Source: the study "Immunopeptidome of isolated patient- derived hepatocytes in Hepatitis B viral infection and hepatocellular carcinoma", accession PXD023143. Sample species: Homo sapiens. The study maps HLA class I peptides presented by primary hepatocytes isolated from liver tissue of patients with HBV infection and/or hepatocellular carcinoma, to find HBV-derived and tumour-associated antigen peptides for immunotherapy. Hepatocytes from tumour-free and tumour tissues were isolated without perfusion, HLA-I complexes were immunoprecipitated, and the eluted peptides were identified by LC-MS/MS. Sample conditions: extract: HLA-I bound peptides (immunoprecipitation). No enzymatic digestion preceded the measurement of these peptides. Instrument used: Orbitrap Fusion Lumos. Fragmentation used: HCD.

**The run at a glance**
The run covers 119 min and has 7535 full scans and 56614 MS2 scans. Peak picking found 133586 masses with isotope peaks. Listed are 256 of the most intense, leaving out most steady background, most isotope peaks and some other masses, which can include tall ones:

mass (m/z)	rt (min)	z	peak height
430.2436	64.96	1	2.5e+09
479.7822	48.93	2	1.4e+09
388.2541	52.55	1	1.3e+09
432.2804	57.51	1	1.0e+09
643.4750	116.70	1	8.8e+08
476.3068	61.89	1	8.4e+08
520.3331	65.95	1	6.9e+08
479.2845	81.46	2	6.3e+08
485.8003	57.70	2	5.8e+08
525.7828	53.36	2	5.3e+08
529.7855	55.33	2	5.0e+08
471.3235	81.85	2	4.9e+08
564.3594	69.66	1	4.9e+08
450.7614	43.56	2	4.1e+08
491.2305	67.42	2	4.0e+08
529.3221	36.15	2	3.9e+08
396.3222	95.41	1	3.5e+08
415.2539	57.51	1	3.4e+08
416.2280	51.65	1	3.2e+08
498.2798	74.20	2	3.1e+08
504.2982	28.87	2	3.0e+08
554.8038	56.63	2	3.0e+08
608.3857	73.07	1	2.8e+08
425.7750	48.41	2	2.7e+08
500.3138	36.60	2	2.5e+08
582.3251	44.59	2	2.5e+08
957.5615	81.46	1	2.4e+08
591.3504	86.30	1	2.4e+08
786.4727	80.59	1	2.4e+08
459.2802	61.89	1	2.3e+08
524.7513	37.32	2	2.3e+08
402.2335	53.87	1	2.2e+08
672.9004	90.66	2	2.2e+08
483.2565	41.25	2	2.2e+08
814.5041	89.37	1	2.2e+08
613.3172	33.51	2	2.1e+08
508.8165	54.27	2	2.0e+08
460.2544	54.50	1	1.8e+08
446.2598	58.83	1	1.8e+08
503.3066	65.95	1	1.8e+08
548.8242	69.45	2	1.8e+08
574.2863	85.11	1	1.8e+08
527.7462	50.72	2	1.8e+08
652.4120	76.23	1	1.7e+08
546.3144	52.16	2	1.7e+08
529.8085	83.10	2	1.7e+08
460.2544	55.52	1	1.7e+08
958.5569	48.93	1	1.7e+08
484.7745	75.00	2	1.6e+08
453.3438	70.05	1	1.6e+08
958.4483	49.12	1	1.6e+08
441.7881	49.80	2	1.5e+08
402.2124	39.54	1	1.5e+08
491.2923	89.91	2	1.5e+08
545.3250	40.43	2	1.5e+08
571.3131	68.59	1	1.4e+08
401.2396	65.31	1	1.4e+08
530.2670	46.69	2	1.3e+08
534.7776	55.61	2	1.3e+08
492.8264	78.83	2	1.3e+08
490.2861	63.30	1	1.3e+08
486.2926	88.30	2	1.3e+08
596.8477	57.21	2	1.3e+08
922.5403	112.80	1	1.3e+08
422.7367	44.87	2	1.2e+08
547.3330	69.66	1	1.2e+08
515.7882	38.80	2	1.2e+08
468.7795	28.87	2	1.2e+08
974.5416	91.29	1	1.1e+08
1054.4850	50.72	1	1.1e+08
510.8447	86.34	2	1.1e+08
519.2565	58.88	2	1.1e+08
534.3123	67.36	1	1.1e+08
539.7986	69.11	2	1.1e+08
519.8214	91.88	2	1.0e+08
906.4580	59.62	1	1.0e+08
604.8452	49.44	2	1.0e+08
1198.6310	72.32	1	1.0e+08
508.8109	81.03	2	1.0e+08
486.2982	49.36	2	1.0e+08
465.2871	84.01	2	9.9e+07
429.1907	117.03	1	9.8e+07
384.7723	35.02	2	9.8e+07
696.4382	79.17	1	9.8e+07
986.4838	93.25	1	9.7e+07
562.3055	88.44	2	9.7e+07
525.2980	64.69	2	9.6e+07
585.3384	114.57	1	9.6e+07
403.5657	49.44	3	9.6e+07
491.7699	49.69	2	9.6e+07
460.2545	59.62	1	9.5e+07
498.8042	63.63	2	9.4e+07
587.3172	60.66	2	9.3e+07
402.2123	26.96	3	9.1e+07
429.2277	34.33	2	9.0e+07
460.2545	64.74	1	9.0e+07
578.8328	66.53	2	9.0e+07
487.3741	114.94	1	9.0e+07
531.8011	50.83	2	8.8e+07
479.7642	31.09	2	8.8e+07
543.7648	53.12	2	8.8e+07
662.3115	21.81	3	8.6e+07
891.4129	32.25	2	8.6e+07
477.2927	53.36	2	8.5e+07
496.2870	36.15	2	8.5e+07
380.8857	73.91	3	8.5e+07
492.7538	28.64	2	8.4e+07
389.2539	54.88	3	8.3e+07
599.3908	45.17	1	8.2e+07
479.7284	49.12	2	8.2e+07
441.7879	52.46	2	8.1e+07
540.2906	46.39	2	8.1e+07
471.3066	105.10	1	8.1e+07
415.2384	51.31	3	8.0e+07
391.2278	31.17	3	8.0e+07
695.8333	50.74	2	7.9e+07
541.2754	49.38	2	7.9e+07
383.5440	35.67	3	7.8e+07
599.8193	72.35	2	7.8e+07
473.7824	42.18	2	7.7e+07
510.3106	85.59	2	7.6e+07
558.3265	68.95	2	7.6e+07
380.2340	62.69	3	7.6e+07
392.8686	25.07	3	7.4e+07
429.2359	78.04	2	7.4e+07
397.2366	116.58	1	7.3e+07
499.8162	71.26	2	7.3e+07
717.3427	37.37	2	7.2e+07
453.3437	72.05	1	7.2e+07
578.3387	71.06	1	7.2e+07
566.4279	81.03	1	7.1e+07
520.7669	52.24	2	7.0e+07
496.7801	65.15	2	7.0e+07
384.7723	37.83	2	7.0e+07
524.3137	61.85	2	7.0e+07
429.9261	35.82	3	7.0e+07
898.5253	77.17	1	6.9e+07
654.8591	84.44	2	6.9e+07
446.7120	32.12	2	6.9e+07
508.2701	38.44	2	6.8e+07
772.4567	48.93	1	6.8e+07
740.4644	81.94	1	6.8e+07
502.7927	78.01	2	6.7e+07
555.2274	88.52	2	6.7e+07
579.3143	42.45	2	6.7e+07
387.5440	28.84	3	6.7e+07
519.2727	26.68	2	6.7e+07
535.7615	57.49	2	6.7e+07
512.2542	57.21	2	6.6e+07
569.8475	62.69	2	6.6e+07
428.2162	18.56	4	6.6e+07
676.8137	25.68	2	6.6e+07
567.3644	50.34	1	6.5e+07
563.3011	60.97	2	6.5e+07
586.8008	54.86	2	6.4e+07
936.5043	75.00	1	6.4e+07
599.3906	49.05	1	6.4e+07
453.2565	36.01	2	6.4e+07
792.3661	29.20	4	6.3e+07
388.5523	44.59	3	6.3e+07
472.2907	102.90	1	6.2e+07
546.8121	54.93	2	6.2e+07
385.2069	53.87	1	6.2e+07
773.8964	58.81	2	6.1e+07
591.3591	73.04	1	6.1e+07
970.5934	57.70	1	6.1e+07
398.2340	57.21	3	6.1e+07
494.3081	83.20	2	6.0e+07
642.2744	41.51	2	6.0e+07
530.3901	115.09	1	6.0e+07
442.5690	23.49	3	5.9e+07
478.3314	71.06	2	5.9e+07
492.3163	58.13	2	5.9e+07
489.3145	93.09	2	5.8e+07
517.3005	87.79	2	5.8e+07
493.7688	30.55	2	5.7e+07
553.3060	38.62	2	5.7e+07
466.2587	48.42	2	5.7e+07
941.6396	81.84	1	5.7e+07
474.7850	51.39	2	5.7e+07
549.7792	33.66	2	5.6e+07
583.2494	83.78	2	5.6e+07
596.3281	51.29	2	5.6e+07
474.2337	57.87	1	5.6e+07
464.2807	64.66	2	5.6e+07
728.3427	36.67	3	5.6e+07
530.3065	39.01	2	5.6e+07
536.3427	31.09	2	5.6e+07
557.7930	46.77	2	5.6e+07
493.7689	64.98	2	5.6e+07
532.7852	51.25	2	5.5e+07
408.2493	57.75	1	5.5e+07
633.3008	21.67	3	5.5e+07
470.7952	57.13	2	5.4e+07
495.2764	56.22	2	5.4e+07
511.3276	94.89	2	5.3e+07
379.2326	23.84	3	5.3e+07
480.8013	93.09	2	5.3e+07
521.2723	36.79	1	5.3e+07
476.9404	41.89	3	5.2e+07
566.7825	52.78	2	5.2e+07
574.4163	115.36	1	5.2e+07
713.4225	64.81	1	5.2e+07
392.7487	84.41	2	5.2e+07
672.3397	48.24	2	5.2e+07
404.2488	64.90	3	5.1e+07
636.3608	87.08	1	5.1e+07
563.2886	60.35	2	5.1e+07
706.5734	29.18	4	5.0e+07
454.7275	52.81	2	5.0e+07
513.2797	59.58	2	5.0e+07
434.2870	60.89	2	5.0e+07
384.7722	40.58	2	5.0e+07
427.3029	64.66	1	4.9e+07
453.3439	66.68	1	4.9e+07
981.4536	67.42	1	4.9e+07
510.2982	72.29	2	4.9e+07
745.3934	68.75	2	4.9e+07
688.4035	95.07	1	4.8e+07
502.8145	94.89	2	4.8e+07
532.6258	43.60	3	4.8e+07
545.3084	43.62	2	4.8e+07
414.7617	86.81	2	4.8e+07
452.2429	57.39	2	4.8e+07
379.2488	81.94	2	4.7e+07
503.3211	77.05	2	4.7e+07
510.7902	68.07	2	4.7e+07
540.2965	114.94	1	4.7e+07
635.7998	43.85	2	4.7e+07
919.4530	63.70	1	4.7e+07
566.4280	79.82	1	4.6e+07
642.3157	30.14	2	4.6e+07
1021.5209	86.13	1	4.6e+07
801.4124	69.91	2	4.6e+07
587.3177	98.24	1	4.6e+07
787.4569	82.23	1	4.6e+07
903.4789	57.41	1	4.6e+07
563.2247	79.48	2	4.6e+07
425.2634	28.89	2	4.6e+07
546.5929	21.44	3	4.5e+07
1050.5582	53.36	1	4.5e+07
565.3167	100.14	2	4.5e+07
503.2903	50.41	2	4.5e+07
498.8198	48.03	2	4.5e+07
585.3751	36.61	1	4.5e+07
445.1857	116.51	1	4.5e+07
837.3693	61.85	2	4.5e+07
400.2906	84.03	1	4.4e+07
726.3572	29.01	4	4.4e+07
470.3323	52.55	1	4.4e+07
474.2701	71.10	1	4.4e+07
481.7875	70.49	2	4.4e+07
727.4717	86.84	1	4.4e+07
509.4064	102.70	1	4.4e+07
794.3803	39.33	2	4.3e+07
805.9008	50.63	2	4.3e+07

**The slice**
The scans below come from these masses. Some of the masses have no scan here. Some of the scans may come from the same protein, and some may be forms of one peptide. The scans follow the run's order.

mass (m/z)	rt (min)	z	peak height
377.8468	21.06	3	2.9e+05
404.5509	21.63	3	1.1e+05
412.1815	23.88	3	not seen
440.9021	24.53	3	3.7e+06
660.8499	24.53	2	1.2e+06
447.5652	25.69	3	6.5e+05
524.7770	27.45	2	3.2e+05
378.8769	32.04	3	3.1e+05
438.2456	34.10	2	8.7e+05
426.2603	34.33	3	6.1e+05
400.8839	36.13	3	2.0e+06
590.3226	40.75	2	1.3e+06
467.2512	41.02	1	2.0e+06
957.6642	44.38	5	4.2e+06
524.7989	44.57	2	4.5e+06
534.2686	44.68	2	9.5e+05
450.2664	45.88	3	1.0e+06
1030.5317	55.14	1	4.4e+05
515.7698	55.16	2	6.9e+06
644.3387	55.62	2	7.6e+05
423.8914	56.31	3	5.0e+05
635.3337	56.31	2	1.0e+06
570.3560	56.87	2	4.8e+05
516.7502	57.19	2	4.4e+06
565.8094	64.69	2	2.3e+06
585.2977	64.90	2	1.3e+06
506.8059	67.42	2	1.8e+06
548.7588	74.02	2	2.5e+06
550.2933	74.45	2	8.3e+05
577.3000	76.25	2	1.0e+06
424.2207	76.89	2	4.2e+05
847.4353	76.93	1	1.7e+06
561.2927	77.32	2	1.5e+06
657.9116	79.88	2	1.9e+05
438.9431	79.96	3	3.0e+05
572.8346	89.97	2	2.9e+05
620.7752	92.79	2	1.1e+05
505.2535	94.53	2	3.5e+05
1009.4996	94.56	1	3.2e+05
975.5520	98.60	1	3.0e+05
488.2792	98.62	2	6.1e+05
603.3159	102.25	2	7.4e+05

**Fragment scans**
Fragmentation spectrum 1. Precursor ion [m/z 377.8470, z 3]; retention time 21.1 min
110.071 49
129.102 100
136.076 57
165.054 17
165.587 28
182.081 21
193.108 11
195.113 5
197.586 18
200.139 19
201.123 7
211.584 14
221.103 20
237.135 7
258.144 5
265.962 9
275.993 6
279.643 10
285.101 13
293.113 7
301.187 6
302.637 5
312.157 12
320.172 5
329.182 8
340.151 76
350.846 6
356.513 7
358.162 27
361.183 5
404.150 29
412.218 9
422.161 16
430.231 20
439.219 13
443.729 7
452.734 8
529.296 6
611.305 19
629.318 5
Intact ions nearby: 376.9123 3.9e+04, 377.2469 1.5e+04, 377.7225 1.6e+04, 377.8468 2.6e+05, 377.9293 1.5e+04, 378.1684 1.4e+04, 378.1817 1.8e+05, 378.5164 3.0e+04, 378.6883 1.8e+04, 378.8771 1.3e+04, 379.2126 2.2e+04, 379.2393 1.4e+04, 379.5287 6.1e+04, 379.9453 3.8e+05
What each peak is: H immonium at 110.071; Y immonium at 136.076; y1 at 182.081; b3(2+) at 211.584; b2-64 at 221.103; b2 at 285.101; y2-18 at 293.113; int TAK at 301.187; b5-18(2+) at 302.637; int AKE at 329.182; prec-64(3+) at 356.513; b3-64 at 358.162; b3-18 at 404.150; b3 at 422.161; int TAKE at 430.231; y3 at 439.219; y5 at 611.305; b6-64 at 629.318
Match: HM(+15.99)HVTAKEY
Match probability: 0.99
Source protein: Translation initiation factor eIF2B subunit epsilon (EIF2B5, Q13144)

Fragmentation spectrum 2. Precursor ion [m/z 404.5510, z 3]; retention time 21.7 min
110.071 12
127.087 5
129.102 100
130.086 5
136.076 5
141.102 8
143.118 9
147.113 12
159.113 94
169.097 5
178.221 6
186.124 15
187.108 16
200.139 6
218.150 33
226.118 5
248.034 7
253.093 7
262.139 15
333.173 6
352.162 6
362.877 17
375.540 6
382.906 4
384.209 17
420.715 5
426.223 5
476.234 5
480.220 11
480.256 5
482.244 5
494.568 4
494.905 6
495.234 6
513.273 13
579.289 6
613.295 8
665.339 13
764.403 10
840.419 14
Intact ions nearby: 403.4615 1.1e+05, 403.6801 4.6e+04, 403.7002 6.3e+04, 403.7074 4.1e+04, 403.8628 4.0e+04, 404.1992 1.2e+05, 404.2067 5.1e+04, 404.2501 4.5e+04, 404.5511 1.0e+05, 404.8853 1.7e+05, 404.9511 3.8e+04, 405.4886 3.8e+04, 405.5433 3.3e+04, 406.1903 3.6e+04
What each peak is: H immonium at 110.071; a2 at 159.113; b2-18 at 169.097; b2 at 187.108; b3-18 at 226.118; y2 at 262.139; int VHD at 352.162; y11(3+) at 375.540; y8(2+) at 420.715; b9(2+) at 426.223; y4 at 476.234; int HDVK at 480.256; y10(2+) at 513.273; y5 at 613.295; y8 at 840.419
Match: SVGKGAVHDVKD
Match probability: 0.99
Source protein: Dermcidin (DCD, P81605), a common contaminant

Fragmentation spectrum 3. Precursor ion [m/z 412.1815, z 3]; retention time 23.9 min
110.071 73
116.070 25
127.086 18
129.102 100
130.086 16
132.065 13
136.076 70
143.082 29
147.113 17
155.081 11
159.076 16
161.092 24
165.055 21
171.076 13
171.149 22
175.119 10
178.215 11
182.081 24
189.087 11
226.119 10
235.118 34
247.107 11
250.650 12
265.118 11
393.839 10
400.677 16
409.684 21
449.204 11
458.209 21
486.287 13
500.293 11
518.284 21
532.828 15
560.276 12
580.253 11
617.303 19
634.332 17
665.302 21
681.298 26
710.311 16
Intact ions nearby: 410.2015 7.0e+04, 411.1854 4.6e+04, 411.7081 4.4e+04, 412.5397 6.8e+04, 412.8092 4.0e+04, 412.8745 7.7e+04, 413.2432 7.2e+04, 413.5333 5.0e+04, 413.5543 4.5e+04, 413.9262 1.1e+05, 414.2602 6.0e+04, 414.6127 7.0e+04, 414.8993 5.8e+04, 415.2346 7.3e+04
What each peak is: H immonium at 110.071; a2 at 161.092; b2-18 at 171.076; y1 at 175.119; b2 at 189.087; y7-18(2+) at 400.677; y7(2+) at 409.684; y8-18(2+) at 449.204; y8(2+) at 458.209; y5 at 580.253; y6-64 at 617.303; y6 at 681.298
Match: STMPHTSGM(+15.99)NR
Match probability: 0.99
Source protein: Forkhead box protein O1 (FOXO1, Q12778)

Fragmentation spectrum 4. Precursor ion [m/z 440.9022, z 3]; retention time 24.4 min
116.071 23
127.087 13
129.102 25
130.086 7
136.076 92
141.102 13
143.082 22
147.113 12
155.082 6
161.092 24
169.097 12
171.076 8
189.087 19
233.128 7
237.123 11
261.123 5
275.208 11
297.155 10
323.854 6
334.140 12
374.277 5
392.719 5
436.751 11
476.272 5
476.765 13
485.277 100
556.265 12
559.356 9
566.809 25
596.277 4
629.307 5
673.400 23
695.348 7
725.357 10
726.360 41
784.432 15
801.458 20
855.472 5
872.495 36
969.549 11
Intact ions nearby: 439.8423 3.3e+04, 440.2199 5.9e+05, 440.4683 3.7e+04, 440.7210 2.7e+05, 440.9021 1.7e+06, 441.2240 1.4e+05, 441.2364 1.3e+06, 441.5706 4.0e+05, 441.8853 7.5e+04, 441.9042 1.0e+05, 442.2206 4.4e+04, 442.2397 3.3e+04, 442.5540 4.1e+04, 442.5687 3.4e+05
What each peak is: y1-18 at 129.102; y1-17 at 130.086; Y immonium at 136.076; int PA-28 at 141.102; y1 at 147.113; a2 at 161.092; int PA at 169.097; b2-18 at 171.076; b2 at 189.087; int YP-28 at 233.128; int YP at 261.123; y2 at 275.208; int PAQ at 297.155; y9(3+) at 323.854; b3-18 at 334.140; y3 at 374.277; y7-17(2+) at 392.719; y8(2+) at 436.751; y9-17(2+) at 476.765; y9(2+) at 485.277; y5 at 559.356; y10(2+) at 566.809; int PAQNGQ at 596.277; y6 at 673.400; y7-17 at 784.432; y7 at 801.458; y8-17 at 855.472; y8 at 872.495; y9 at 969.549
Match: STYPAQNGQVKK
Match probability: 0.99
Source protein: Receptor-type tyrosine-protein phosphatase C (PTPRC, P08575)

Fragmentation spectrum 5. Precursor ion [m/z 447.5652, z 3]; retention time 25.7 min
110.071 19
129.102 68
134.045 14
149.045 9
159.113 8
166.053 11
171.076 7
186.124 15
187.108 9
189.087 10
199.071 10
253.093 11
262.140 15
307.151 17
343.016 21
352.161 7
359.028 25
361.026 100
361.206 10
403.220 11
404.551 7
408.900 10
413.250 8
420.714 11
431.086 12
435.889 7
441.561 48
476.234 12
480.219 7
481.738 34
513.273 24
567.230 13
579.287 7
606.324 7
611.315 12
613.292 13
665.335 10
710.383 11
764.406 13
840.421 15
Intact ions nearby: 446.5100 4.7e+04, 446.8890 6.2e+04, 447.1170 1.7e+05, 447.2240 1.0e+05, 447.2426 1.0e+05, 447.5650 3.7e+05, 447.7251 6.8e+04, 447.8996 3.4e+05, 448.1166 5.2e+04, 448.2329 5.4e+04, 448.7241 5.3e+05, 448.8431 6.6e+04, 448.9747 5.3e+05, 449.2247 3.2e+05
Compared with scan 2, the neutral mass is about 129.04 Da heavier. The peaks in common include that scan's y2, y4, y5, y8, y8(2+) and y10(2+).
What each peak is: H immonium at 110.071; y1 at 134.045; int SV-28 at 159.113; int GK at 186.124; int SV at 187.108; a2 at 189.087; b2-18 at 199.071; int HD at 253.093; y2 at 262.140; y5(2+) at 307.151; int VHD at 352.161; y3 at 361.206; y12(3+) at 404.551; y8(2+) at 420.714; prec-18(3+) at 441.561; y4 at 476.234; b10-18(2+) at 481.738; y10(2+) at 513.273; y12(2+) at 606.324; b7-18 at 611.315; y5 at 613.292; b8-18 at 710.383; y8 at 840.421
Match: ESVGKGAVHDVKD
Match probability: 0.99
Source protein: Dermcidin (DCD, P81605), a common contaminant

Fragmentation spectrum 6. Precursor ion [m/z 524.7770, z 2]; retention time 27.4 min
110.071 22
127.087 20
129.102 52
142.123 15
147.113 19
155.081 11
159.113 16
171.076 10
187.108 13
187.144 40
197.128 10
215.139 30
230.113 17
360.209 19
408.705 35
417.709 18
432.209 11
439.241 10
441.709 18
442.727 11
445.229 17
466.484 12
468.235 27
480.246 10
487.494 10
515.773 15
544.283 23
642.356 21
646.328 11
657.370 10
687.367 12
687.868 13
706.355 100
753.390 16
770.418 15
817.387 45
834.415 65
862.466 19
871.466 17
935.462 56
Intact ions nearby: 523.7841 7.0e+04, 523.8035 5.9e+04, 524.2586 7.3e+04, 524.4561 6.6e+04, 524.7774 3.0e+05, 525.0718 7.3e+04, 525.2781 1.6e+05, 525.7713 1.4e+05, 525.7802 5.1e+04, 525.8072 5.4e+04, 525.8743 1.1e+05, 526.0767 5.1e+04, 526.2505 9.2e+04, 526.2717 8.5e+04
What each peak is: y1-18 at 129.102; y1 at 147.113; a2 at 187.144; b2-18 at 197.128; b2 at 215.139; int TQ at 230.113; y7(2+) at 417.709; y8(2+) at 468.235; prec-18(2+) at 515.773; y6-64 at 642.356; y6 at 706.355; y7-64 at 770.418; y7-17 at 817.387; y7 at 834.415; y8-64 at 871.466; y8 at 935.462
Match: ITQGNM(+15.99)QLK
Match probability: 0.99
Source protein: LYR motif-containing protein 2 (LYRM2, Q9NU23)

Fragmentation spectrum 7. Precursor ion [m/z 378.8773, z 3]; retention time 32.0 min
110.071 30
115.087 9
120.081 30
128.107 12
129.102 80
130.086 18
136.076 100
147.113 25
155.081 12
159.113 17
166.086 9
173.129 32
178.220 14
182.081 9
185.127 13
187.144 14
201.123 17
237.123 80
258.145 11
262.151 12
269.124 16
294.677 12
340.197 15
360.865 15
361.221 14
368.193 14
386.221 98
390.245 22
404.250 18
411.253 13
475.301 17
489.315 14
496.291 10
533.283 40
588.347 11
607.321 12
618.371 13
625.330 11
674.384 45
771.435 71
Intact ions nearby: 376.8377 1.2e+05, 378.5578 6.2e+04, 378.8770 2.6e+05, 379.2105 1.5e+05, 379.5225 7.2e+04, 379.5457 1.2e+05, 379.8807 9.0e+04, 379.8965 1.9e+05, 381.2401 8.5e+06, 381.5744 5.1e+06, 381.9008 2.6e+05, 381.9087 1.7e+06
What each peak is: y1-18 at 129.102; y1-17 at 130.086; Y immonium at 136.076; y1 at 147.113; int PG at 155.081; a2 at 173.129; b2 at 201.123; y2-18 at 258.145; int PGN at 269.124; int PGNV at 368.193; y7(2+) at 386.221; y3 at 404.250; int PGNVK at 496.291; int PGNVKE at 625.330; y6 at 674.384; y7 at 771.435
Match: VTYPGNVKEK
Match probability: 0.99
Source protein: Inter-alpha-trypsin inhibitor heavy chain H3 (ITIH3, Q06033)

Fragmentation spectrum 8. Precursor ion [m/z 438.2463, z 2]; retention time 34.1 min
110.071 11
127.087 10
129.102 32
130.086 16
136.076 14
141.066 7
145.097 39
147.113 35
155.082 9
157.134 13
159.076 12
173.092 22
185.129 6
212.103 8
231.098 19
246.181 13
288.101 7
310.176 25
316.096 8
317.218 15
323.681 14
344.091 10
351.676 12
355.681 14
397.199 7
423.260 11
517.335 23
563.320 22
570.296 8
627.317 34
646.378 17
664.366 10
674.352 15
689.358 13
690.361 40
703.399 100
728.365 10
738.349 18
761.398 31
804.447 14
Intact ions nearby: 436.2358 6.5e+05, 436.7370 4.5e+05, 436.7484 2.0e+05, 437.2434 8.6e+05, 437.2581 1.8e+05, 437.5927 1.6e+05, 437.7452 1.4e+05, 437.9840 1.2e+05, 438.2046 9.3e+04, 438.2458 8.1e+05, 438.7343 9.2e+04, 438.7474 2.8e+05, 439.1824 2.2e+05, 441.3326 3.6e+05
What each peak is: y1-18 at 129.102; y1-17 at 130.086; int TG-18 at 141.066; a2 at 145.097; y1 at 147.113; b2-18 at 155.082; int IA-28 at 157.134; int TG at 159.076; b2 at 173.092; int IA at 185.129; b3-18 at 212.103; y2 at 246.181; y3 at 317.218; y5 at 517.335; y6 at 646.378; y7 at 703.399; y8 at 804.447
Match: ATGESIAVK
Match probability: 0.99
Source protein: Protein artemis (DCLRE1C, Q96SD1)

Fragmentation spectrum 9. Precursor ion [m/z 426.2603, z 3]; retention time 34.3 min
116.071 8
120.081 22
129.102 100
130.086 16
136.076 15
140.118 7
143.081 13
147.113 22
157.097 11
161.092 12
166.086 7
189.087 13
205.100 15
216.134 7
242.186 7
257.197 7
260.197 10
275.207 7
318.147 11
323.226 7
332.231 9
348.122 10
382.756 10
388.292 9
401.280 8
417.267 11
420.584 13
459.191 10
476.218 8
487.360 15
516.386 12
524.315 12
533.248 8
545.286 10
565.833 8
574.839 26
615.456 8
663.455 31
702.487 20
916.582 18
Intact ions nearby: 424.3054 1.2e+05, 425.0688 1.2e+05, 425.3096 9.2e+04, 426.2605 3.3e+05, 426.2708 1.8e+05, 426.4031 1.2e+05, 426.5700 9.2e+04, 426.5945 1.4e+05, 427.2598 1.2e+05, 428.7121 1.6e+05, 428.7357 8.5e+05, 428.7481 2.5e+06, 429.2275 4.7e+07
What each peak is: y1-18 at 129.102; y1-17 at 130.086; y1 at 147.113; y2-18 at 242.186; y2 at 260.197; int TMD at 348.122; y3 at 388.292; y7(2+) at 401.280; prec-17(3+) at 420.584; b4-17 at 459.191; b4 at 476.218; y4 at 487.360; y9(2+) at 524.315; b10(2+) at 565.833; y10(2+) at 574.839; y5 at 615.456; y6 at 702.487; y8 at 916.582
Match: KTMDVSKVKLK
Match probability: 0.99
Source protein: RE1-silencing transcription factor (REST, Q13127)

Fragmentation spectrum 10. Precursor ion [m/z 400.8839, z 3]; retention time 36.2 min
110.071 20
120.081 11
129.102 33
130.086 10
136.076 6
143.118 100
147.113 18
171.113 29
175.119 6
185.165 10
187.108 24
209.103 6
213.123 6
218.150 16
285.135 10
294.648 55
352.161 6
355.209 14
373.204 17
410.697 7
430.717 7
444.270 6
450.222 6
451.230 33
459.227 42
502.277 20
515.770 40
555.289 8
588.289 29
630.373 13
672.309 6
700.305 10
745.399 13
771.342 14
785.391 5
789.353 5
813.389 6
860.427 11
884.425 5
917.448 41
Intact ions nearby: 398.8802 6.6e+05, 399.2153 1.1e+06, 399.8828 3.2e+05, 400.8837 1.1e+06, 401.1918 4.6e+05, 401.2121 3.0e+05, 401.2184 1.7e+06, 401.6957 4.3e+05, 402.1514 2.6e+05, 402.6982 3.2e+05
What each peak is: H immonium at 110.071; F immonium at 120.081; y1-18 at 129.102; y1-17 at 130.086; a2 at 143.118; y1 at 147.113; b2 at 171.113; int HA at 209.103; y2 at 218.150; int FH at 285.135; y3 at 355.209; y6(2+) at 373.204; y7(2+) at 430.717; y8-18(2+) at 450.222; y8(2+) at 459.227; y4 at 502.277; y9(2+) at 515.770; y5 at 630.373; y6 at 745.399; y7 at 860.427; y8 at 917.448
Match: AVLGDDKFHAK
Match probability: 0.99
Source protein: Transferrin receptor protein 2 (TFR2, Q9UP52)

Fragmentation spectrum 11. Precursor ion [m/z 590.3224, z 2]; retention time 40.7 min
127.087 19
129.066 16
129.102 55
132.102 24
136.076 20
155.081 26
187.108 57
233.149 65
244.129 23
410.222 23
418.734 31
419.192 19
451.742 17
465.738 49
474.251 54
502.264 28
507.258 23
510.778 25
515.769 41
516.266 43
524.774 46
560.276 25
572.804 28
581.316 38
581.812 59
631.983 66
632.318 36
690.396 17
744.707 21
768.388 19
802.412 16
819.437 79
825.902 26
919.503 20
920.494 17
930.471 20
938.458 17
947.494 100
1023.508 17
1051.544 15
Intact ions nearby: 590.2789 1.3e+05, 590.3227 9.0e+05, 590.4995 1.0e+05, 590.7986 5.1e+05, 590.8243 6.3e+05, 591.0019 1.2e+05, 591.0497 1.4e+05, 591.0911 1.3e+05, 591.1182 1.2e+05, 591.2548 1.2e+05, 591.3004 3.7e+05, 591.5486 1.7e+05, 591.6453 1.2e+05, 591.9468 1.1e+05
What each peak is: y1 at 132.102; Y immonium at 136.076; y2 at 233.149; b6(2+) at 410.222; b7-17(2+) at 465.738; b7(2+) at 474.251; b8-18(2+) at 515.769; b8-17(2+) at 516.266; b8(2+) at 524.774; prec-18(2+) at 581.316; prec-17(2+) at 581.812; b5 at 690.396; b6-17 at 802.412; b6 at 819.437; a7 at 919.503; b7-17 at 930.471; y7 at 938.458; b7 at 947.494; y8 at 1051.544
Match: KIREYEQTL
Match probability: 0.99
Source protein: Protein CASP (CUX1, Q13948)

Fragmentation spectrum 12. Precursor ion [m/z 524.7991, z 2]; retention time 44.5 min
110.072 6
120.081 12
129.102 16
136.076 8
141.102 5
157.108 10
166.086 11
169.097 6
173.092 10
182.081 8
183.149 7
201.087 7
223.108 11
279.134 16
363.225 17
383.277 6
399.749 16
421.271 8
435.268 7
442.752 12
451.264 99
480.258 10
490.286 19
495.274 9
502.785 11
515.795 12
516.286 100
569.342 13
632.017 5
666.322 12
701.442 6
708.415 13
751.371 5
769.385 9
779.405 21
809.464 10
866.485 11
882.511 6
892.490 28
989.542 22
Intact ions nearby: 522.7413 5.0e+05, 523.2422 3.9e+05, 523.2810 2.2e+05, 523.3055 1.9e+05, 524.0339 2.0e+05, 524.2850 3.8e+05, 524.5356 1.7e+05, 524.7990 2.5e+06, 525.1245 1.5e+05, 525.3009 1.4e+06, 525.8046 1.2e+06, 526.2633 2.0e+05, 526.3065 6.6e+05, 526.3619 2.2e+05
What each peak is: F immonium at 120.081; y1 at 166.086; y2 at 223.108; b6(2+) at 363.225; b3 at 383.277; y4 at 480.258; prec-18(2+) at 515.795; prec-17(2+) at 516.286; b5 at 569.342; y6 at 666.322; b6-17 at 708.415; y7 at 779.405; b7-17 at 809.464; b8-17 at 866.485; y8 at 892.490
Match: RIIGERTGF
Match probability: 0.99
Source protein: D-amino-acid oxidase (DAO, P14920)

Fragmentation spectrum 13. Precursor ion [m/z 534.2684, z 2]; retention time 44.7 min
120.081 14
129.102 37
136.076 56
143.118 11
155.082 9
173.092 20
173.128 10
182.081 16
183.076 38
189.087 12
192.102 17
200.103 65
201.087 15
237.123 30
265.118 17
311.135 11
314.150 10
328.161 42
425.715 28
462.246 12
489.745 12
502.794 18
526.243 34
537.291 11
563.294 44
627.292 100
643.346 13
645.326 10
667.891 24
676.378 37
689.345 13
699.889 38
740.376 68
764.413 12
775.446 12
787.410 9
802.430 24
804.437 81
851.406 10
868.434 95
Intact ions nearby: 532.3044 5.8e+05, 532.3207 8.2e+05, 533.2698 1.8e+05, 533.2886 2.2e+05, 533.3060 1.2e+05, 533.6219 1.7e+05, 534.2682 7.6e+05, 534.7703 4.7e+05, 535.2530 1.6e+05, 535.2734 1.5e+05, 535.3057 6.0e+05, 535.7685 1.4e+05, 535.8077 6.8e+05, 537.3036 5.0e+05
What each peak is: F immonium at 120.081; b2-17 at 183.076; b2 at 200.103; b3-17 at 311.135; y5(2+) at 314.150; b3 at 328.161; y7-18(2+) at 425.715; y4-64 at 462.246; y8-18(2+) at 489.745; y4 at 526.243; y5-64 at 563.294; y5 at 627.292; y6-64 at 676.378; y6 at 740.376; y7-64 at 804.437; y7-17 at 851.406; y7 at 868.434
Match: AQQITGM(+15.99)RF
Match probability: 0.99
Source protein: Ras-related protein Rab-12 (RAB12, Q6IQ22)

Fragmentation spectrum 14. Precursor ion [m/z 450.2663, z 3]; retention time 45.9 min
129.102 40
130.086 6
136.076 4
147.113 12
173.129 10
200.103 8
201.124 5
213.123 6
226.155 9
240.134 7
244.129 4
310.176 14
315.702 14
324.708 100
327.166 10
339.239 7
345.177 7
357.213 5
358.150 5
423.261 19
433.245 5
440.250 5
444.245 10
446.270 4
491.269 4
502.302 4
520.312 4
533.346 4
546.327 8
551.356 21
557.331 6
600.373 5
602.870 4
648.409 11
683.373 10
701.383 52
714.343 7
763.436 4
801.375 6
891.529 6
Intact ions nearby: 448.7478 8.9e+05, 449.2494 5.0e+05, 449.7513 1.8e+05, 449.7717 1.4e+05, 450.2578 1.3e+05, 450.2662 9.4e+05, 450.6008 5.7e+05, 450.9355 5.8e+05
What each peak is: y1-18 at 129.102; y1-17 at 130.086; Y immonium at 136.076; y1 at 147.113; int SL-28 at 173.129; int SL at 201.124; int PK at 226.155; b3-18 at 240.134; int KD at 244.129; y2 at 310.176; y5(2+) at 324.708; b4-18 at 327.166; int PKL at 339.239; b4 at 345.177; int IKD at 357.213; y3 at 423.261; b5-18 at 440.250; int SIKD at 444.245; y7(2+) at 446.270; int PKLY at 502.302; b10(2+) at 520.312; y4-18 at 533.346; y9(2+) at 546.327; y4 at 551.356; y10(2+) at 602.870; y5 at 648.409; b7-18 at 683.373; b7 at 701.383; y6 at 763.436; y7 at 891.529
Match: GSLSIKDPKLYK
Match probability: 0.99
Source protein: Serine/threonine-protein kinase 10 (STK10, O94804)

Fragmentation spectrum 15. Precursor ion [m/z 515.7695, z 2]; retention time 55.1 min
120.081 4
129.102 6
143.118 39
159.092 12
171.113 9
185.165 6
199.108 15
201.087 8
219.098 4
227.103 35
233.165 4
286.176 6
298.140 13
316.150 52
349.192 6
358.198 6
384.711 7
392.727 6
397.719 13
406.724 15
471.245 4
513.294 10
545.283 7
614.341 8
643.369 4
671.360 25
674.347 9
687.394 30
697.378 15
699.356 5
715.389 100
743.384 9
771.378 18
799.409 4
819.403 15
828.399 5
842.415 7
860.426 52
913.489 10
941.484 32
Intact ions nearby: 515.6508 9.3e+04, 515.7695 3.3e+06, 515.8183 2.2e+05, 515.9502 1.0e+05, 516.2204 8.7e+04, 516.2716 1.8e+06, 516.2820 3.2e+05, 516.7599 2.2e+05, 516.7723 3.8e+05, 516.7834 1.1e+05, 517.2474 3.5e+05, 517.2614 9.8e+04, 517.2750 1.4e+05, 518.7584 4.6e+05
What each peak is: a2 at 143.118; W immonium at 159.092; b2 at 171.113; int TP at 199.108; y2-18 at 201.087; y2 at 219.098; int PE at 227.103; y3-18 at 298.140; y3 at 316.150; b6-18(2+) at 349.192; b6(2+) at 358.198; b7-18(2+) at 397.719; b7(2+) at 406.724; b8(2+) at 471.245; b4 at 513.294; int WRTT at 545.283; b5 at 614.341; y6 at 674.347; a6 at 687.394; b6-18 at 697.378; b6 at 715.389; y7-18 at 842.415; y7 at 860.426; a8 at 913.489; b8 at 941.484
Match: GLWRTTPEA
Match probability: 0.99
Source protein: Metal cation symporter ZIP14 (SLC39A14, Q15043)

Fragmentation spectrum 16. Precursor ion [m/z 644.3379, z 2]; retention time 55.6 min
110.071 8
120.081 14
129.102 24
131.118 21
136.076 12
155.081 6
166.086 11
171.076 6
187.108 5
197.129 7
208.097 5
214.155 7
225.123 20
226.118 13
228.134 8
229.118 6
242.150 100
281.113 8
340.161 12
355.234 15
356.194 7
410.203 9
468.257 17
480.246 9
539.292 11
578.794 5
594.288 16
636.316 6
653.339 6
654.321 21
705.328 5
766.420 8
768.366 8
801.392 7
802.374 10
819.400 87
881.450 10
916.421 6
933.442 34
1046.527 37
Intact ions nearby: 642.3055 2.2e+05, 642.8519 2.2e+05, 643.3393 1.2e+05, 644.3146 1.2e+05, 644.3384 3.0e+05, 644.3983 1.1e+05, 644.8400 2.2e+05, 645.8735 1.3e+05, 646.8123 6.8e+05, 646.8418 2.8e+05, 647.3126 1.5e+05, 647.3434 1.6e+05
What each peak is: F immonium at 120.081; y1 at 166.086; a2 at 214.155; b2-17 at 225.123; int PQ at 226.118; int IN at 228.134; b2 at 242.150; y2 at 281.113; int NPQ at 340.161; b3 at 355.234; int QIN at 356.194; y7(2+) at 410.203; int PQNK at 468.257; y4 at 480.246; int PQNKA at 539.292; y10-18(2+) at 578.794; y5 at 594.288; int PQNKAD at 654.321; y7-18 at 801.392; y7-17 at 802.374; y7 at 819.400; y8-17 at 916.421; y8 at 933.442; y9 at 1046.527
Match: IQINPQNKADF
Match probability: 0.99
Source protein: Dolichyl-diphosphooligosaccharide--protein glycosyltransferase subunit DAD1 (DAD1, P61803)

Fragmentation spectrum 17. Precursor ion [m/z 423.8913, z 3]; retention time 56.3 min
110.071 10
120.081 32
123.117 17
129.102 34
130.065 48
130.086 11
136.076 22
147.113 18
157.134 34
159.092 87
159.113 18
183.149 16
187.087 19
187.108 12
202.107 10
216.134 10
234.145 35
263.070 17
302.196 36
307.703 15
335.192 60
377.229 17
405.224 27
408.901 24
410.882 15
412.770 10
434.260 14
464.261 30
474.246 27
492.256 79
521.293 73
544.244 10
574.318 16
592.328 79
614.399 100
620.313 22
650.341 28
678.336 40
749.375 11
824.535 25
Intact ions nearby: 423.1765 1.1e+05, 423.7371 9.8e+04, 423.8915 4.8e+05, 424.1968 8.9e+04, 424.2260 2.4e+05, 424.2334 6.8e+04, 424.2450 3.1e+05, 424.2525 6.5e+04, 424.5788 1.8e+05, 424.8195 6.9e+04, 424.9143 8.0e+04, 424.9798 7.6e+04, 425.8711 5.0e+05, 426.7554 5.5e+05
What each peak is: F immonium at 120.081; y1-18 at 129.102; y1-17 at 130.086; y1 at 147.113; int SV-28 at 159.113; int SV at 187.108; y2-18 at 216.134; y2 at 234.145; y3 at 335.192; a3 at 377.229; b3 at 405.224; y4 at 434.260; a4 at 464.261; b4-18 at 474.246; b4 at 492.256; y5 at 521.293; y6-18 at 574.318; y6 at 592.328; a5 at 650.341; b5 at 678.336; b6 at 749.375
Match: RTFSWASVTSK
Match probability: 0.99
Source protein: Ras GTPase-activating protein-binding protein 1 (G3BP1, Q13283)

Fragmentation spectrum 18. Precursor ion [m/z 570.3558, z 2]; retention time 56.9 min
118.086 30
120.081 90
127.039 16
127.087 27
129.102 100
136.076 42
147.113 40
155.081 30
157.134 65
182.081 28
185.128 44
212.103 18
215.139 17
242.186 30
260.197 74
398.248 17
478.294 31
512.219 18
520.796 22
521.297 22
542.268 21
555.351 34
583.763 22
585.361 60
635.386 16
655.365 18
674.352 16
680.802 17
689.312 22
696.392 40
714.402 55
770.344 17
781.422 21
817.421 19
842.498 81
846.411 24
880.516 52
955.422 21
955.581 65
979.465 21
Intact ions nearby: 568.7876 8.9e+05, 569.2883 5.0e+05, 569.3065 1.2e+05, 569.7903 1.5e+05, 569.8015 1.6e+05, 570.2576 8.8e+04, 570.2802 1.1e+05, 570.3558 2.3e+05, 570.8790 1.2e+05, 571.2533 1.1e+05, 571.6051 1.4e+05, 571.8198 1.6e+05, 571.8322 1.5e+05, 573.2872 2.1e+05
What each peak is: y1-18 at 129.102; y1 at 147.113; a2 at 157.134; b2 at 185.128; y2-18 at 242.186; y2 at 260.197; y8(2+) at 478.294; b5 at 555.351; y5 at 585.361; y6-18 at 696.392; y6 at 714.402; y7 at 842.498; b8 at 880.516; y8 at 955.581
Match: AIIKEPIDLK
Match probability: 0.99
Source protein: Protein polybromo-1 (PBRM1, Q86U86)

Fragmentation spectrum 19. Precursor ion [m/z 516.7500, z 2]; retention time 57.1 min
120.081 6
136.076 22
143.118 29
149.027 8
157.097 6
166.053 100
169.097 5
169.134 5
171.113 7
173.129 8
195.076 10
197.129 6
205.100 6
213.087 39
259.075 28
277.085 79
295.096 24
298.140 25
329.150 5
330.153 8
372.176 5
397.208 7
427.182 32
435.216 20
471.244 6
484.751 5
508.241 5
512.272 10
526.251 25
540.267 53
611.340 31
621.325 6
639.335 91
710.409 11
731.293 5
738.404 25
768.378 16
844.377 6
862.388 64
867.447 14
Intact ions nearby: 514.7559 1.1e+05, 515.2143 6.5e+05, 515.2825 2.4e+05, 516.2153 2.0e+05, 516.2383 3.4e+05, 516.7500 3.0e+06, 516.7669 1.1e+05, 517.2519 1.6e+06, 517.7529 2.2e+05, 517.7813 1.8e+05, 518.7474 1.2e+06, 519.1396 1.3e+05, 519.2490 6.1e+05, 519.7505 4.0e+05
What each peak is: y1 at 166.053; int PA at 169.097; a2 at 169.134; b2 at 197.129; y2-18 at 277.085; y2 at 295.096; int PAE at 298.140; int EEL at 372.176; b4 at 397.208; int PAEE at 427.182; int EELV at 471.244; prec-64(2+) at 484.751; prec-17(2+) at 508.241; b5 at 526.251; int PAEEL at 540.267; a6 at 611.340; b6-18 at 621.325; b6 at 639.335; a7 at 710.409; b7 at 738.404; b8 at 867.447
Match: VPAEELVEM(+15.99)
Match probability: 0.99
Source protein: A-kinase anchor protein 12 (AKAP12, Q02952)

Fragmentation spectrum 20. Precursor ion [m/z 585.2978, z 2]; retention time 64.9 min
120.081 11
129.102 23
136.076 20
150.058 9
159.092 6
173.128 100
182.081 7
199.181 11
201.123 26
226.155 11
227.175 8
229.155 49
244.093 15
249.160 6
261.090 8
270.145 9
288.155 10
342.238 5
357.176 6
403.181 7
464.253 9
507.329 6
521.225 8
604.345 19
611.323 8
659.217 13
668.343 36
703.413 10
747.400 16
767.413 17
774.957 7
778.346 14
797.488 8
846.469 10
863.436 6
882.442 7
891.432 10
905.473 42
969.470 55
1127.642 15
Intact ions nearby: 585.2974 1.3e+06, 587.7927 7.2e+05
What each peak is: F immonium at 120.081; y1-18 at 129.102; a2 at 173.128; b2 at 201.123; b3-18 at 270.145; b3 at 288.155; b4 at 403.181; y4 at 464.253; y6-64 at 604.345; y5 at 611.323; y6 at 668.343; y7-64 at 703.413; y7 at 767.413; y8 at 882.442; y9-64 at 905.473; y9 at 969.470
Match: SISDVGFGM(+15.99)LK
Match probability: 0.99
Source protein: Alkyldihydroxyacetonephosphate synthase, peroxisomal (AGPS, O00116)

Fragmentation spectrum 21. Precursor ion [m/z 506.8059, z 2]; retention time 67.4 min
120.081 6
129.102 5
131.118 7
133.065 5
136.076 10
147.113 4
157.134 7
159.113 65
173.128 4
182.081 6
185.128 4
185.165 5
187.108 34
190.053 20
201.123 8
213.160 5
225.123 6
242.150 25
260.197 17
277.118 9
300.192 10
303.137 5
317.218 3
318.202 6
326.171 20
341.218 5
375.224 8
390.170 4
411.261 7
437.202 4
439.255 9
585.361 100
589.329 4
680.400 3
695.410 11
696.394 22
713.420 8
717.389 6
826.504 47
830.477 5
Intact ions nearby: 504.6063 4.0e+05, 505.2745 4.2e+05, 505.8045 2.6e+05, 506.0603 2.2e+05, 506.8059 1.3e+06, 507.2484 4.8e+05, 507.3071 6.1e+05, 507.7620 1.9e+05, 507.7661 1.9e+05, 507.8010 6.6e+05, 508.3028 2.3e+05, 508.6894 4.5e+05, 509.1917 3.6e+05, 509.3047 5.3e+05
What each peak is: y1-18 at 129.102; y1 at 147.113; a2 at 159.113; int VL-28 at 185.165; b2 at 187.108; int VL at 213.160; int LQ at 242.150; y2 at 260.197; b3 at 300.192; int PLD at 326.171; int VLQ at 341.218; y3 at 375.224; int PLDI at 439.255; y5 at 585.361; y6-18 at 695.410; y6-17 at 696.394; y6 at 713.420; y7 at 826.504
Match: SVLQPLDIK
Match probability: 0.99
Source protein: D-amino-acid oxidase (DAO, P14920)

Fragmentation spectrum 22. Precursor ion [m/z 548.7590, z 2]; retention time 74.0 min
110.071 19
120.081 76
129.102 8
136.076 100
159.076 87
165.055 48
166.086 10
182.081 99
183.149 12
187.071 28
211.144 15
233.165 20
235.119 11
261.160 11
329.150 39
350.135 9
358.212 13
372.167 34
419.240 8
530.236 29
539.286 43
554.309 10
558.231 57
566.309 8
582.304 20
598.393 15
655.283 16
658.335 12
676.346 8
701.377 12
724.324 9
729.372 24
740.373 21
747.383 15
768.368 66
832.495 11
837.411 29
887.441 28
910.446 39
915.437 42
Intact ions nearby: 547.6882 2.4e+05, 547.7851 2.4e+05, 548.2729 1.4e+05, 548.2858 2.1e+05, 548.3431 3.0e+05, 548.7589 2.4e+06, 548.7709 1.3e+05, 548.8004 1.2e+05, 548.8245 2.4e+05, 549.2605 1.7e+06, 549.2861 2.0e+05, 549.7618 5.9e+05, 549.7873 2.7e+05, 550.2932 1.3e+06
What each peak is: H immonium at 110.071; F immonium at 120.081; Y immonium at 136.076; a2 at 159.076; y1 at 182.081; int PL-28 at 183.149; b2 at 187.071; int PL at 211.144; int LF-28 at 233.165; int HP at 235.119; int LF at 261.160; y2 at 329.150; b3 at 350.135; int PLF at 358.212; int YAH at 372.167; int AHPL at 419.240; a5 at 530.236; y4 at 539.286; b5 at 558.231; b6 at 655.283; y5 at 676.346; a7 at 740.373; y6 at 747.383; b7 at 768.368; a8 at 887.441; y7 at 910.446; b8 at 915.437
Match: DAYAHPLFY
Match probability: 0.99
Source protein: cGMP-dependent 3',5'-cyclic phosphodiesterase (PDE2A, O00408)

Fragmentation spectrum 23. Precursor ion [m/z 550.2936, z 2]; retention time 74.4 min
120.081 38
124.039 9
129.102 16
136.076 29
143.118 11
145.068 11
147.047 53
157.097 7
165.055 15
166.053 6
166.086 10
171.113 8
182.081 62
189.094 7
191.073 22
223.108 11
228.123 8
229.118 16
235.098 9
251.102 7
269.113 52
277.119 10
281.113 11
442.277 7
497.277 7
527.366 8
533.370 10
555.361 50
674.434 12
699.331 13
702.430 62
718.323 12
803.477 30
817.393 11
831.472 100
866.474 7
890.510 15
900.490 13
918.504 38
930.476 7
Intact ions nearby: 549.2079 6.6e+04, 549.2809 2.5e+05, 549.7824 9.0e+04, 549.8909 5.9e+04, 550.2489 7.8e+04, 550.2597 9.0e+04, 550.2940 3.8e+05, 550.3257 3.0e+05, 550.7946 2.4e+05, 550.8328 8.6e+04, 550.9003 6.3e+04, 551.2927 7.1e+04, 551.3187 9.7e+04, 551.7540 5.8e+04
What each peak is: F immonium at 120.081; Y immonium at 136.076; y1 at 182.081; y2-18 at 251.102; y2 at 269.113; int FE at 277.119; b4 at 442.277; a5 at 527.366; b5 at 555.361; a6 at 674.434; b6 at 702.430; a7 at 803.477; b7 at 831.472; a8 at 890.510; b8-18 at 900.490; b8 at 918.504
Match: RLATLFESY
Match probability: 0.99
Source protein: DALR anticodon-binding domain-containing protein 3 (DALRD3, Q5D0E6)

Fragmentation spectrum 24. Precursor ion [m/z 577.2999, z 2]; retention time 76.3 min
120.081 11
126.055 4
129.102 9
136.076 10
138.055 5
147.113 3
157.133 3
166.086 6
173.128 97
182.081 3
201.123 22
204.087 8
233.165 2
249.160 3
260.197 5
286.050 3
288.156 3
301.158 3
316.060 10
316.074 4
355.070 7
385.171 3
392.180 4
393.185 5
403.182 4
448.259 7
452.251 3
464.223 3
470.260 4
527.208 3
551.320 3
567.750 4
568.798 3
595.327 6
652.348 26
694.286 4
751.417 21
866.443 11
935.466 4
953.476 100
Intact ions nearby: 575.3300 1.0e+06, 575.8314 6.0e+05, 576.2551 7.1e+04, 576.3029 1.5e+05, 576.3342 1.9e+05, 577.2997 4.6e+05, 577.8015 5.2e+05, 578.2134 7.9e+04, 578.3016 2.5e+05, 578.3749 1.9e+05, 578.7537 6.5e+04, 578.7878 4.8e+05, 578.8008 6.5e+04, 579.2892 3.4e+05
Compared with scan 20, the neutral mass is about 16.00 Da lighter. Shared peaks include that scan's b2, b3 and b4. Moved by the same mass: that scan's y4 to 448.259, y5 to 595.327, y6 to 652.348, y7 to 751.417, y8 to 866.443.
What each peak is: F immonium at 120.081; y1-18 at 129.102; y1 at 147.113; a2 at 173.128; b2 at 201.123; y2 at 260.197; b3 at 288.156; b4-18 at 385.171; b4 at 403.182; y4 at 448.259; y5 at 595.327; y6 at 652.348; y7 at 751.417; y8 at 866.443; y9-18 at 935.466; y9 at 953.476
Match: SISDVGFGMLK
Match probability: 0.99
Source protein: Alkyldihydroxyacetonephosphate synthase, peroxisomal (AGPS, O00116)

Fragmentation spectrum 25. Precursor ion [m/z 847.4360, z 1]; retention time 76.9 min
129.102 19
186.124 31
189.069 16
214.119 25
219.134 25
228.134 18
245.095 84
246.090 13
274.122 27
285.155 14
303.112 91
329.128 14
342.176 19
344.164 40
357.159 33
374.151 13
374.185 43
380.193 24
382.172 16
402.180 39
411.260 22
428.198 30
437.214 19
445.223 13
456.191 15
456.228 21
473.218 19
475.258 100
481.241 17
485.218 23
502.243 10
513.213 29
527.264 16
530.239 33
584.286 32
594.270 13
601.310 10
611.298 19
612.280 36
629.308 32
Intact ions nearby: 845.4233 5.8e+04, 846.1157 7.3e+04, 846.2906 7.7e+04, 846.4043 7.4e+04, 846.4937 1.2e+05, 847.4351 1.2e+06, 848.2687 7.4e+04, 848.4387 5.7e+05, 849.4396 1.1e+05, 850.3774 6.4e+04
What each peak is: b2 at 189.069; y2 at 219.134; int VAG at 228.134; int NVA at 285.155; b3 at 303.112; int NVAG at 342.176; a4 at 374.185; b4 at 402.180; a5 at 445.223; b5-17 at 456.191; b5 at 473.218; a6 at 502.243; b6-17 at 513.213; b6 at 530.239; a7 at 601.310; b7-18 at 611.298; b7-17 at 612.280; b7 at 629.308
Match: GMNVAGVSL
Match probability: 0.99
Source protein: L-lactate dehydrogenase A chain (LDHA, P00338)

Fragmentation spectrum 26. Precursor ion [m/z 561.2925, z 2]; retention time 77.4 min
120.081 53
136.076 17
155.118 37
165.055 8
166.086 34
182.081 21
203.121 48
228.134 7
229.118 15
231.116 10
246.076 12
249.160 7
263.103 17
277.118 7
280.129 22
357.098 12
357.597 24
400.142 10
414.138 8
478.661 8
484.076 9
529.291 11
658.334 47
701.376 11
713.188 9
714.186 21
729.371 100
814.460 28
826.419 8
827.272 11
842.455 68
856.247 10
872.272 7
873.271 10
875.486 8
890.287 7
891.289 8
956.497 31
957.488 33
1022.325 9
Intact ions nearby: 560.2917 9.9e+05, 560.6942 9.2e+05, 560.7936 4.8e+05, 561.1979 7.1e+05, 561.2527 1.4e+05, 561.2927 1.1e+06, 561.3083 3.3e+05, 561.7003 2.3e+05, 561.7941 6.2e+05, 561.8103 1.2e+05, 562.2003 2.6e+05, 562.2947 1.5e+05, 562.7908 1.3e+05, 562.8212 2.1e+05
What each peak is: F immonium at 120.081; y1 at 166.086; int LN at 228.134; y2-17 at 263.103; y2 at 280.129; b4 at 529.291; b5 at 658.334; a6 at 701.376; b6 at 729.371; a7 at 814.460; b7 at 842.455; b8 at 956.497
Match: RQMLEALNF
Match probability: 0.99
Source protein: Serine/threonine-protein kinase 10 (STK10, O94804)

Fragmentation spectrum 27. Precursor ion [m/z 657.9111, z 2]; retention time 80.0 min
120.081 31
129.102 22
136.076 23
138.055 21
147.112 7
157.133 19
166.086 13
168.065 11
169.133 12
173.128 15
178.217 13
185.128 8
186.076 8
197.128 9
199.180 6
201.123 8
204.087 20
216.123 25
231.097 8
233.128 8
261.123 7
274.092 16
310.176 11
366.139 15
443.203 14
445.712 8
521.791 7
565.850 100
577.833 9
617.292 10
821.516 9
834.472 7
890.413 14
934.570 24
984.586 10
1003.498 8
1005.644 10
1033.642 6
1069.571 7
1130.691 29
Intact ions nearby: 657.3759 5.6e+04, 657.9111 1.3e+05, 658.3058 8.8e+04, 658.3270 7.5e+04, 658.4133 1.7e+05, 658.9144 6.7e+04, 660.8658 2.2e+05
What each peak is: y1-18 at 129.102; Y immonium at 136.076; y1 at 147.112; a2 at 157.133; b2 at 185.128; y2 at 310.176; y9(2+) at 565.850; y7 at 934.570; b9 at 1005.644; y8 at 1033.642; y9 at 1130.691
Match: ALPVLERLIYK
Match probability: 0.99
Source protein: Probable ATP-dependent RNA helicase DDX27 (DDX27, Q96GQ7)

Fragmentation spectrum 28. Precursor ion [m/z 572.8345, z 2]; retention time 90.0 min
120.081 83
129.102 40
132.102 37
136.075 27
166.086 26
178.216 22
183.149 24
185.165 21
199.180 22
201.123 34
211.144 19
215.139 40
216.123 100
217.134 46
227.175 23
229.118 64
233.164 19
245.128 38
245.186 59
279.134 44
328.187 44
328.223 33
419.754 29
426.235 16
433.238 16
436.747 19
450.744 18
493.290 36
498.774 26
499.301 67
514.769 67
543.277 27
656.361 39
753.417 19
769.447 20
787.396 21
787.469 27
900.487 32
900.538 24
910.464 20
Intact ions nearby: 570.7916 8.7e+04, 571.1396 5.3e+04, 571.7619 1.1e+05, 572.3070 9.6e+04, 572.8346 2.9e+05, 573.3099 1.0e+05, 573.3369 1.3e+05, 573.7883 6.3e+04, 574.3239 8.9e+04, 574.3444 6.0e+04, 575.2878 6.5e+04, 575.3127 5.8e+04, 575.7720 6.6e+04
What each peak is: F immonium at 120.081; y1 at 132.102; a2 at 217.134; y2-18 at 227.175; b2 at 245.128; y2 at 245.186; b8(2+) at 450.744; b9-17(2+) at 498.774; y9(2+) at 499.301; y7-18 at 769.447; b7 at 787.396; b8 at 900.487; y8 at 900.538
Match: FPLDADKILL
Match probability: 0.99
Source protein: Phospholipid-transporting ATPase IC (ATP8B1, O43520)

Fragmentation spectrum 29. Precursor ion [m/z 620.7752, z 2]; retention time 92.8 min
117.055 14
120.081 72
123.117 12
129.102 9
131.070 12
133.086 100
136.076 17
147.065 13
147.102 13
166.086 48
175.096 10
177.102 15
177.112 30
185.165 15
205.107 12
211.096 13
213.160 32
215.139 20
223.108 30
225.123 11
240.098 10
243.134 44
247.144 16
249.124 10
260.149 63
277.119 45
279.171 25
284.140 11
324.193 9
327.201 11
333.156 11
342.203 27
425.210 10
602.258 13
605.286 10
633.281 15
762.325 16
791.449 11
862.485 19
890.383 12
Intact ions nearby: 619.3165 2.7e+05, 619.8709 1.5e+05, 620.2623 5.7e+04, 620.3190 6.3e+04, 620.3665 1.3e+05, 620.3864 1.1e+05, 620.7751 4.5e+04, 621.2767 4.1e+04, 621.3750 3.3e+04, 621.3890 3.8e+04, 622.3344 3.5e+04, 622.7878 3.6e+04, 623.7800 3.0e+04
What each peak is: F immonium at 120.081; Y immonium at 136.076; y1 at 166.086; y2 at 223.108; y3-18 at 333.156; a4 at 605.286; b4 at 633.281; b5 at 762.325; b6 at 890.383
Match: YPWWEQQGF
Match probability: 0.99
Source protein: Valine--tRNA ligase (VARS1, P26640)

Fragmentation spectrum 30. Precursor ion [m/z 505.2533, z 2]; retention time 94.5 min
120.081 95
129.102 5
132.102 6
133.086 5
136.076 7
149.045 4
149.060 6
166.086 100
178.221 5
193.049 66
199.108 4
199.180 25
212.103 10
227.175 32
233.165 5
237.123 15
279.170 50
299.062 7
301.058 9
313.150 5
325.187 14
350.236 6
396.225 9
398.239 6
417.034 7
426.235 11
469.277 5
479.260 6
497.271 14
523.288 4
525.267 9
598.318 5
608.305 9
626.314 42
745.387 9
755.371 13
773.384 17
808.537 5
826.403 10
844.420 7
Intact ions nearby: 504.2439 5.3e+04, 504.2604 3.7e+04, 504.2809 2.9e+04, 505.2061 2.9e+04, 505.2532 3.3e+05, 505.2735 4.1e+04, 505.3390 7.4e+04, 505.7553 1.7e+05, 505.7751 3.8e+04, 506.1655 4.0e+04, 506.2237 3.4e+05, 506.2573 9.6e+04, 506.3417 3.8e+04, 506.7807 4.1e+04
What each peak is: F immonium at 120.081; y1 at 166.086; b2 at 199.108; int PN at 212.103; y2 at 237.123; b3 at 313.150; int PNL at 325.187; int PNLA at 396.225; a4 at 398.239; b4 at 426.235; a5 at 469.277; b5-18 at 479.260; b5 at 497.271; int PNLAE at 525.267; a6 at 598.318; b6-18 at 608.305; b6 at 626.314; a7 at 745.387; b7-18 at 755.371; b7 at 773.384; b8-18 at 826.403; b8 at 844.420
Match: TPNLAEFAF
Match probability: 0.99
Source protein: Alpha-1-antitrypsin (SERPINA1, P01009)

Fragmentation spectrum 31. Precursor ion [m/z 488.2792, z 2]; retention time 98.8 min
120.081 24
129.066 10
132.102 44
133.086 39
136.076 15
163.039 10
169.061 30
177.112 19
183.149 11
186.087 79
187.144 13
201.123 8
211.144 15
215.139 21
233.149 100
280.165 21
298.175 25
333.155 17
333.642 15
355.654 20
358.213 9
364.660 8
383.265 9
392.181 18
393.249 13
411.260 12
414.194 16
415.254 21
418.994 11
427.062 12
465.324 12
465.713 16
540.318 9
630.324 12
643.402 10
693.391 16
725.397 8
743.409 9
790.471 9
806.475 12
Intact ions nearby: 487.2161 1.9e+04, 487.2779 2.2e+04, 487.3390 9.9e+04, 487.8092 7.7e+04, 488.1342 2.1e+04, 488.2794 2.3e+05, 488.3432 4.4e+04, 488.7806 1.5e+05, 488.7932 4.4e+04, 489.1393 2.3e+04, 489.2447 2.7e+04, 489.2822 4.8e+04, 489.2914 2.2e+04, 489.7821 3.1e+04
What each peak is: F immonium at 120.081; y1 at 132.102; b2-17 at 169.061; int PL-28 at 183.149; b2 at 186.087; int LS at 201.123; int PL at 211.144; y2-18 at 215.139; y2 at 233.149; int PLS-18 at 280.165; int PLS at 298.175; b3 at 333.155; int FPL at 358.213; int PLSI at 411.260; y4-18 at 415.254; b6 at 630.324; y6 at 643.402; b7-18 at 725.397; b7 at 743.409; y7 at 790.471
Match: GQFPLSITL
Match probability: 0.99
Source protein: Probable ATP-dependent RNA helicase DDX60-like (DDX60L, Q5H9U9)

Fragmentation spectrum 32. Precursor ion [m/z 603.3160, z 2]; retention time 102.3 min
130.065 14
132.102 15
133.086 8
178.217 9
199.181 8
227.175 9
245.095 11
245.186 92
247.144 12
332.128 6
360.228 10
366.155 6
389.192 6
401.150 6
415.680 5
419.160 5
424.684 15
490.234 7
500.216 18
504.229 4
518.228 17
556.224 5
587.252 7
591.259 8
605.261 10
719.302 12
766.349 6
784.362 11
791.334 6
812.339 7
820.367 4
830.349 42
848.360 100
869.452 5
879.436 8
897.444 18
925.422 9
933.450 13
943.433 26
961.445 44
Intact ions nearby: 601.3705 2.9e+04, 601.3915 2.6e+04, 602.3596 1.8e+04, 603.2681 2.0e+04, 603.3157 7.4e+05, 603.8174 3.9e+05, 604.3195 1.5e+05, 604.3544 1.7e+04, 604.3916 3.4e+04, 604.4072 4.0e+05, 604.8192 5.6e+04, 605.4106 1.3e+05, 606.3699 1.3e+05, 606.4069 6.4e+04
What each peak is: y1 at 132.102; y2-18 at 227.175; b2 at 245.095; y2 at 245.186; b3 at 332.128; b4-18 at 401.150; b4 at 419.160; a5 at 490.234; b5-18 at 500.216; b5 at 518.228; b6-18 at 587.252; b6 at 605.261; b8-64 at 784.362; b7 at 791.334; a8 at 820.367; b8-18 at 830.349; b8 at 848.360; b9-64 at 897.444; a9 at 933.450; b9-18 at 943.433; b9 at 961.445
Match: M(+15.99)PSSVSWGILL
Match probability: 0.99
Source protein: Alpha-1-antitrypsin (SERPINA1, P01009)

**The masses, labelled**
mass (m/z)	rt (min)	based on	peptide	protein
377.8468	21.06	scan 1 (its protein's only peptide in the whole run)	HM(+15.99)HVTAKEY	EIF2B5 (rests on one peptide)
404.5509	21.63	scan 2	SVGKGAVHDVKD	DCD, a contaminant
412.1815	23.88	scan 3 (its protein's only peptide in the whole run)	STMPHTSGM(+15.99)NR	FOXO1 (rests on one peptide)
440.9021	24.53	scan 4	STYPAQNGQVKK	PTPRC
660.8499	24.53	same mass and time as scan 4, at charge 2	STYPAQNGQVKK	PTPRC
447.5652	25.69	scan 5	ESVGKGAVHDVKD	DCD, a contaminant
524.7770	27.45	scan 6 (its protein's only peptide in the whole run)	ITQGNM(+15.99)QLK	LYRM2 (rests on one peptide)
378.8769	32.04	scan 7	VTYPGNVKEK	ITIH3
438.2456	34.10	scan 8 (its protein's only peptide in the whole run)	ATGESIAVK	DCLRE1C (rests on one peptide)
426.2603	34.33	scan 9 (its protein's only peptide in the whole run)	KTMDVSKVKLK	REST (rests on one peptide)
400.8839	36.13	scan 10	AVLGDDKFHAK	TFR2
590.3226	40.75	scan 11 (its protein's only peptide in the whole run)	KIREYEQTL	CUX1 (rests on one peptide)
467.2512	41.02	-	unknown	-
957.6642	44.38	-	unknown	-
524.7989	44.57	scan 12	RIIGERTGF	DAO
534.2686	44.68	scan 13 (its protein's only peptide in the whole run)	AQQITGM(+15.99)RF	RAB12 (rests on one peptide)
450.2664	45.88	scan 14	GSLSIKDPKLYK	STK10
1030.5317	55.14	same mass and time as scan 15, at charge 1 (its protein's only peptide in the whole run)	GLWRTTPEA	SLC39A14 (rests on one peptide)
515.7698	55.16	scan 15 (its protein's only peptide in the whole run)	GLWRTTPEA	SLC39A14 (rests on one peptide)
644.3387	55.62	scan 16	IQINPQNKADF	DAD1
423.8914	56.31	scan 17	RTFSWASVTSK	G3BP1
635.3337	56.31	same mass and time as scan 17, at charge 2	RTFSWASVTSK	G3BP1
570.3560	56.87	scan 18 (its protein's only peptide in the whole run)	AIIKEPIDLK	PBRM1 (rests on one peptide)
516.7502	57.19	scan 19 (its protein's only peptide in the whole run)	VPAEELVEM(+15.99)	AKAP12 (rests on one peptide)
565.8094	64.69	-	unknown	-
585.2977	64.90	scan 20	SISDVGFGM(+15.99)LK	AGPS
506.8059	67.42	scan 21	SVLQPLDIK	DAO
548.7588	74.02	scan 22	DAYAHPLFY	PDE2A
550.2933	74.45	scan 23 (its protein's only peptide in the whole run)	RLATLFESY	DALRD3 (rests on one peptide)
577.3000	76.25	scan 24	SISDVGFGMLK	AGPS
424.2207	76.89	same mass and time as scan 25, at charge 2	GMNVAGVSL	LDHA
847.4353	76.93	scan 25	GMNVAGVSL	LDHA
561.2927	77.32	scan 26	RQMLEALNF	STK10
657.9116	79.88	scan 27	ALPVLERLIYK	DDX27
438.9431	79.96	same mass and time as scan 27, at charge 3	ALPVLERLIYK	DDX27
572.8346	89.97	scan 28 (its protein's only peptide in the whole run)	FPLDADKILL	ATP8B1 (rests on one peptide)
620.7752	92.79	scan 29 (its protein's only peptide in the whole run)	YPWWEQQGF	VARS1 (rests on one peptide)
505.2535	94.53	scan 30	TPNLAEFAF	SERPINA1
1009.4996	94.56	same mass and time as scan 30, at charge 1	TPNLAEFAF	SERPINA1
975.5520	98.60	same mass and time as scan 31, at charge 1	GQFPLSITL	DDX60L
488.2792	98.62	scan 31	GQFPLSITL	DDX60L
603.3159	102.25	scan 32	M(+15.99)PSSVSWGILL	SERPINA1

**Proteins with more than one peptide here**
- Scans 2 and 5: 2 peptides of Dermcidin (DCD, P81605), a common contaminant. These scans cover residues 92-104 of its 110 residues.
- Scans 12 and 21: 2 peptides of D-amino-acid oxidase (DAO, P14920). These scans cover residues 25-33 and 274-282 of its 347 residues.
- Scans 14 and 26: 2 peptides of Serine/threonine-protein kinase 10 (STK10, O94804). These scans cover residues 139-147 and 513-524 of its 968 residues.
- Scans 30 and 32: 2 peptides of Alpha-1-antitrypsin (SERPINA1, P01009). These scans cover residues 1-11 and 51-59 of its 418 residues.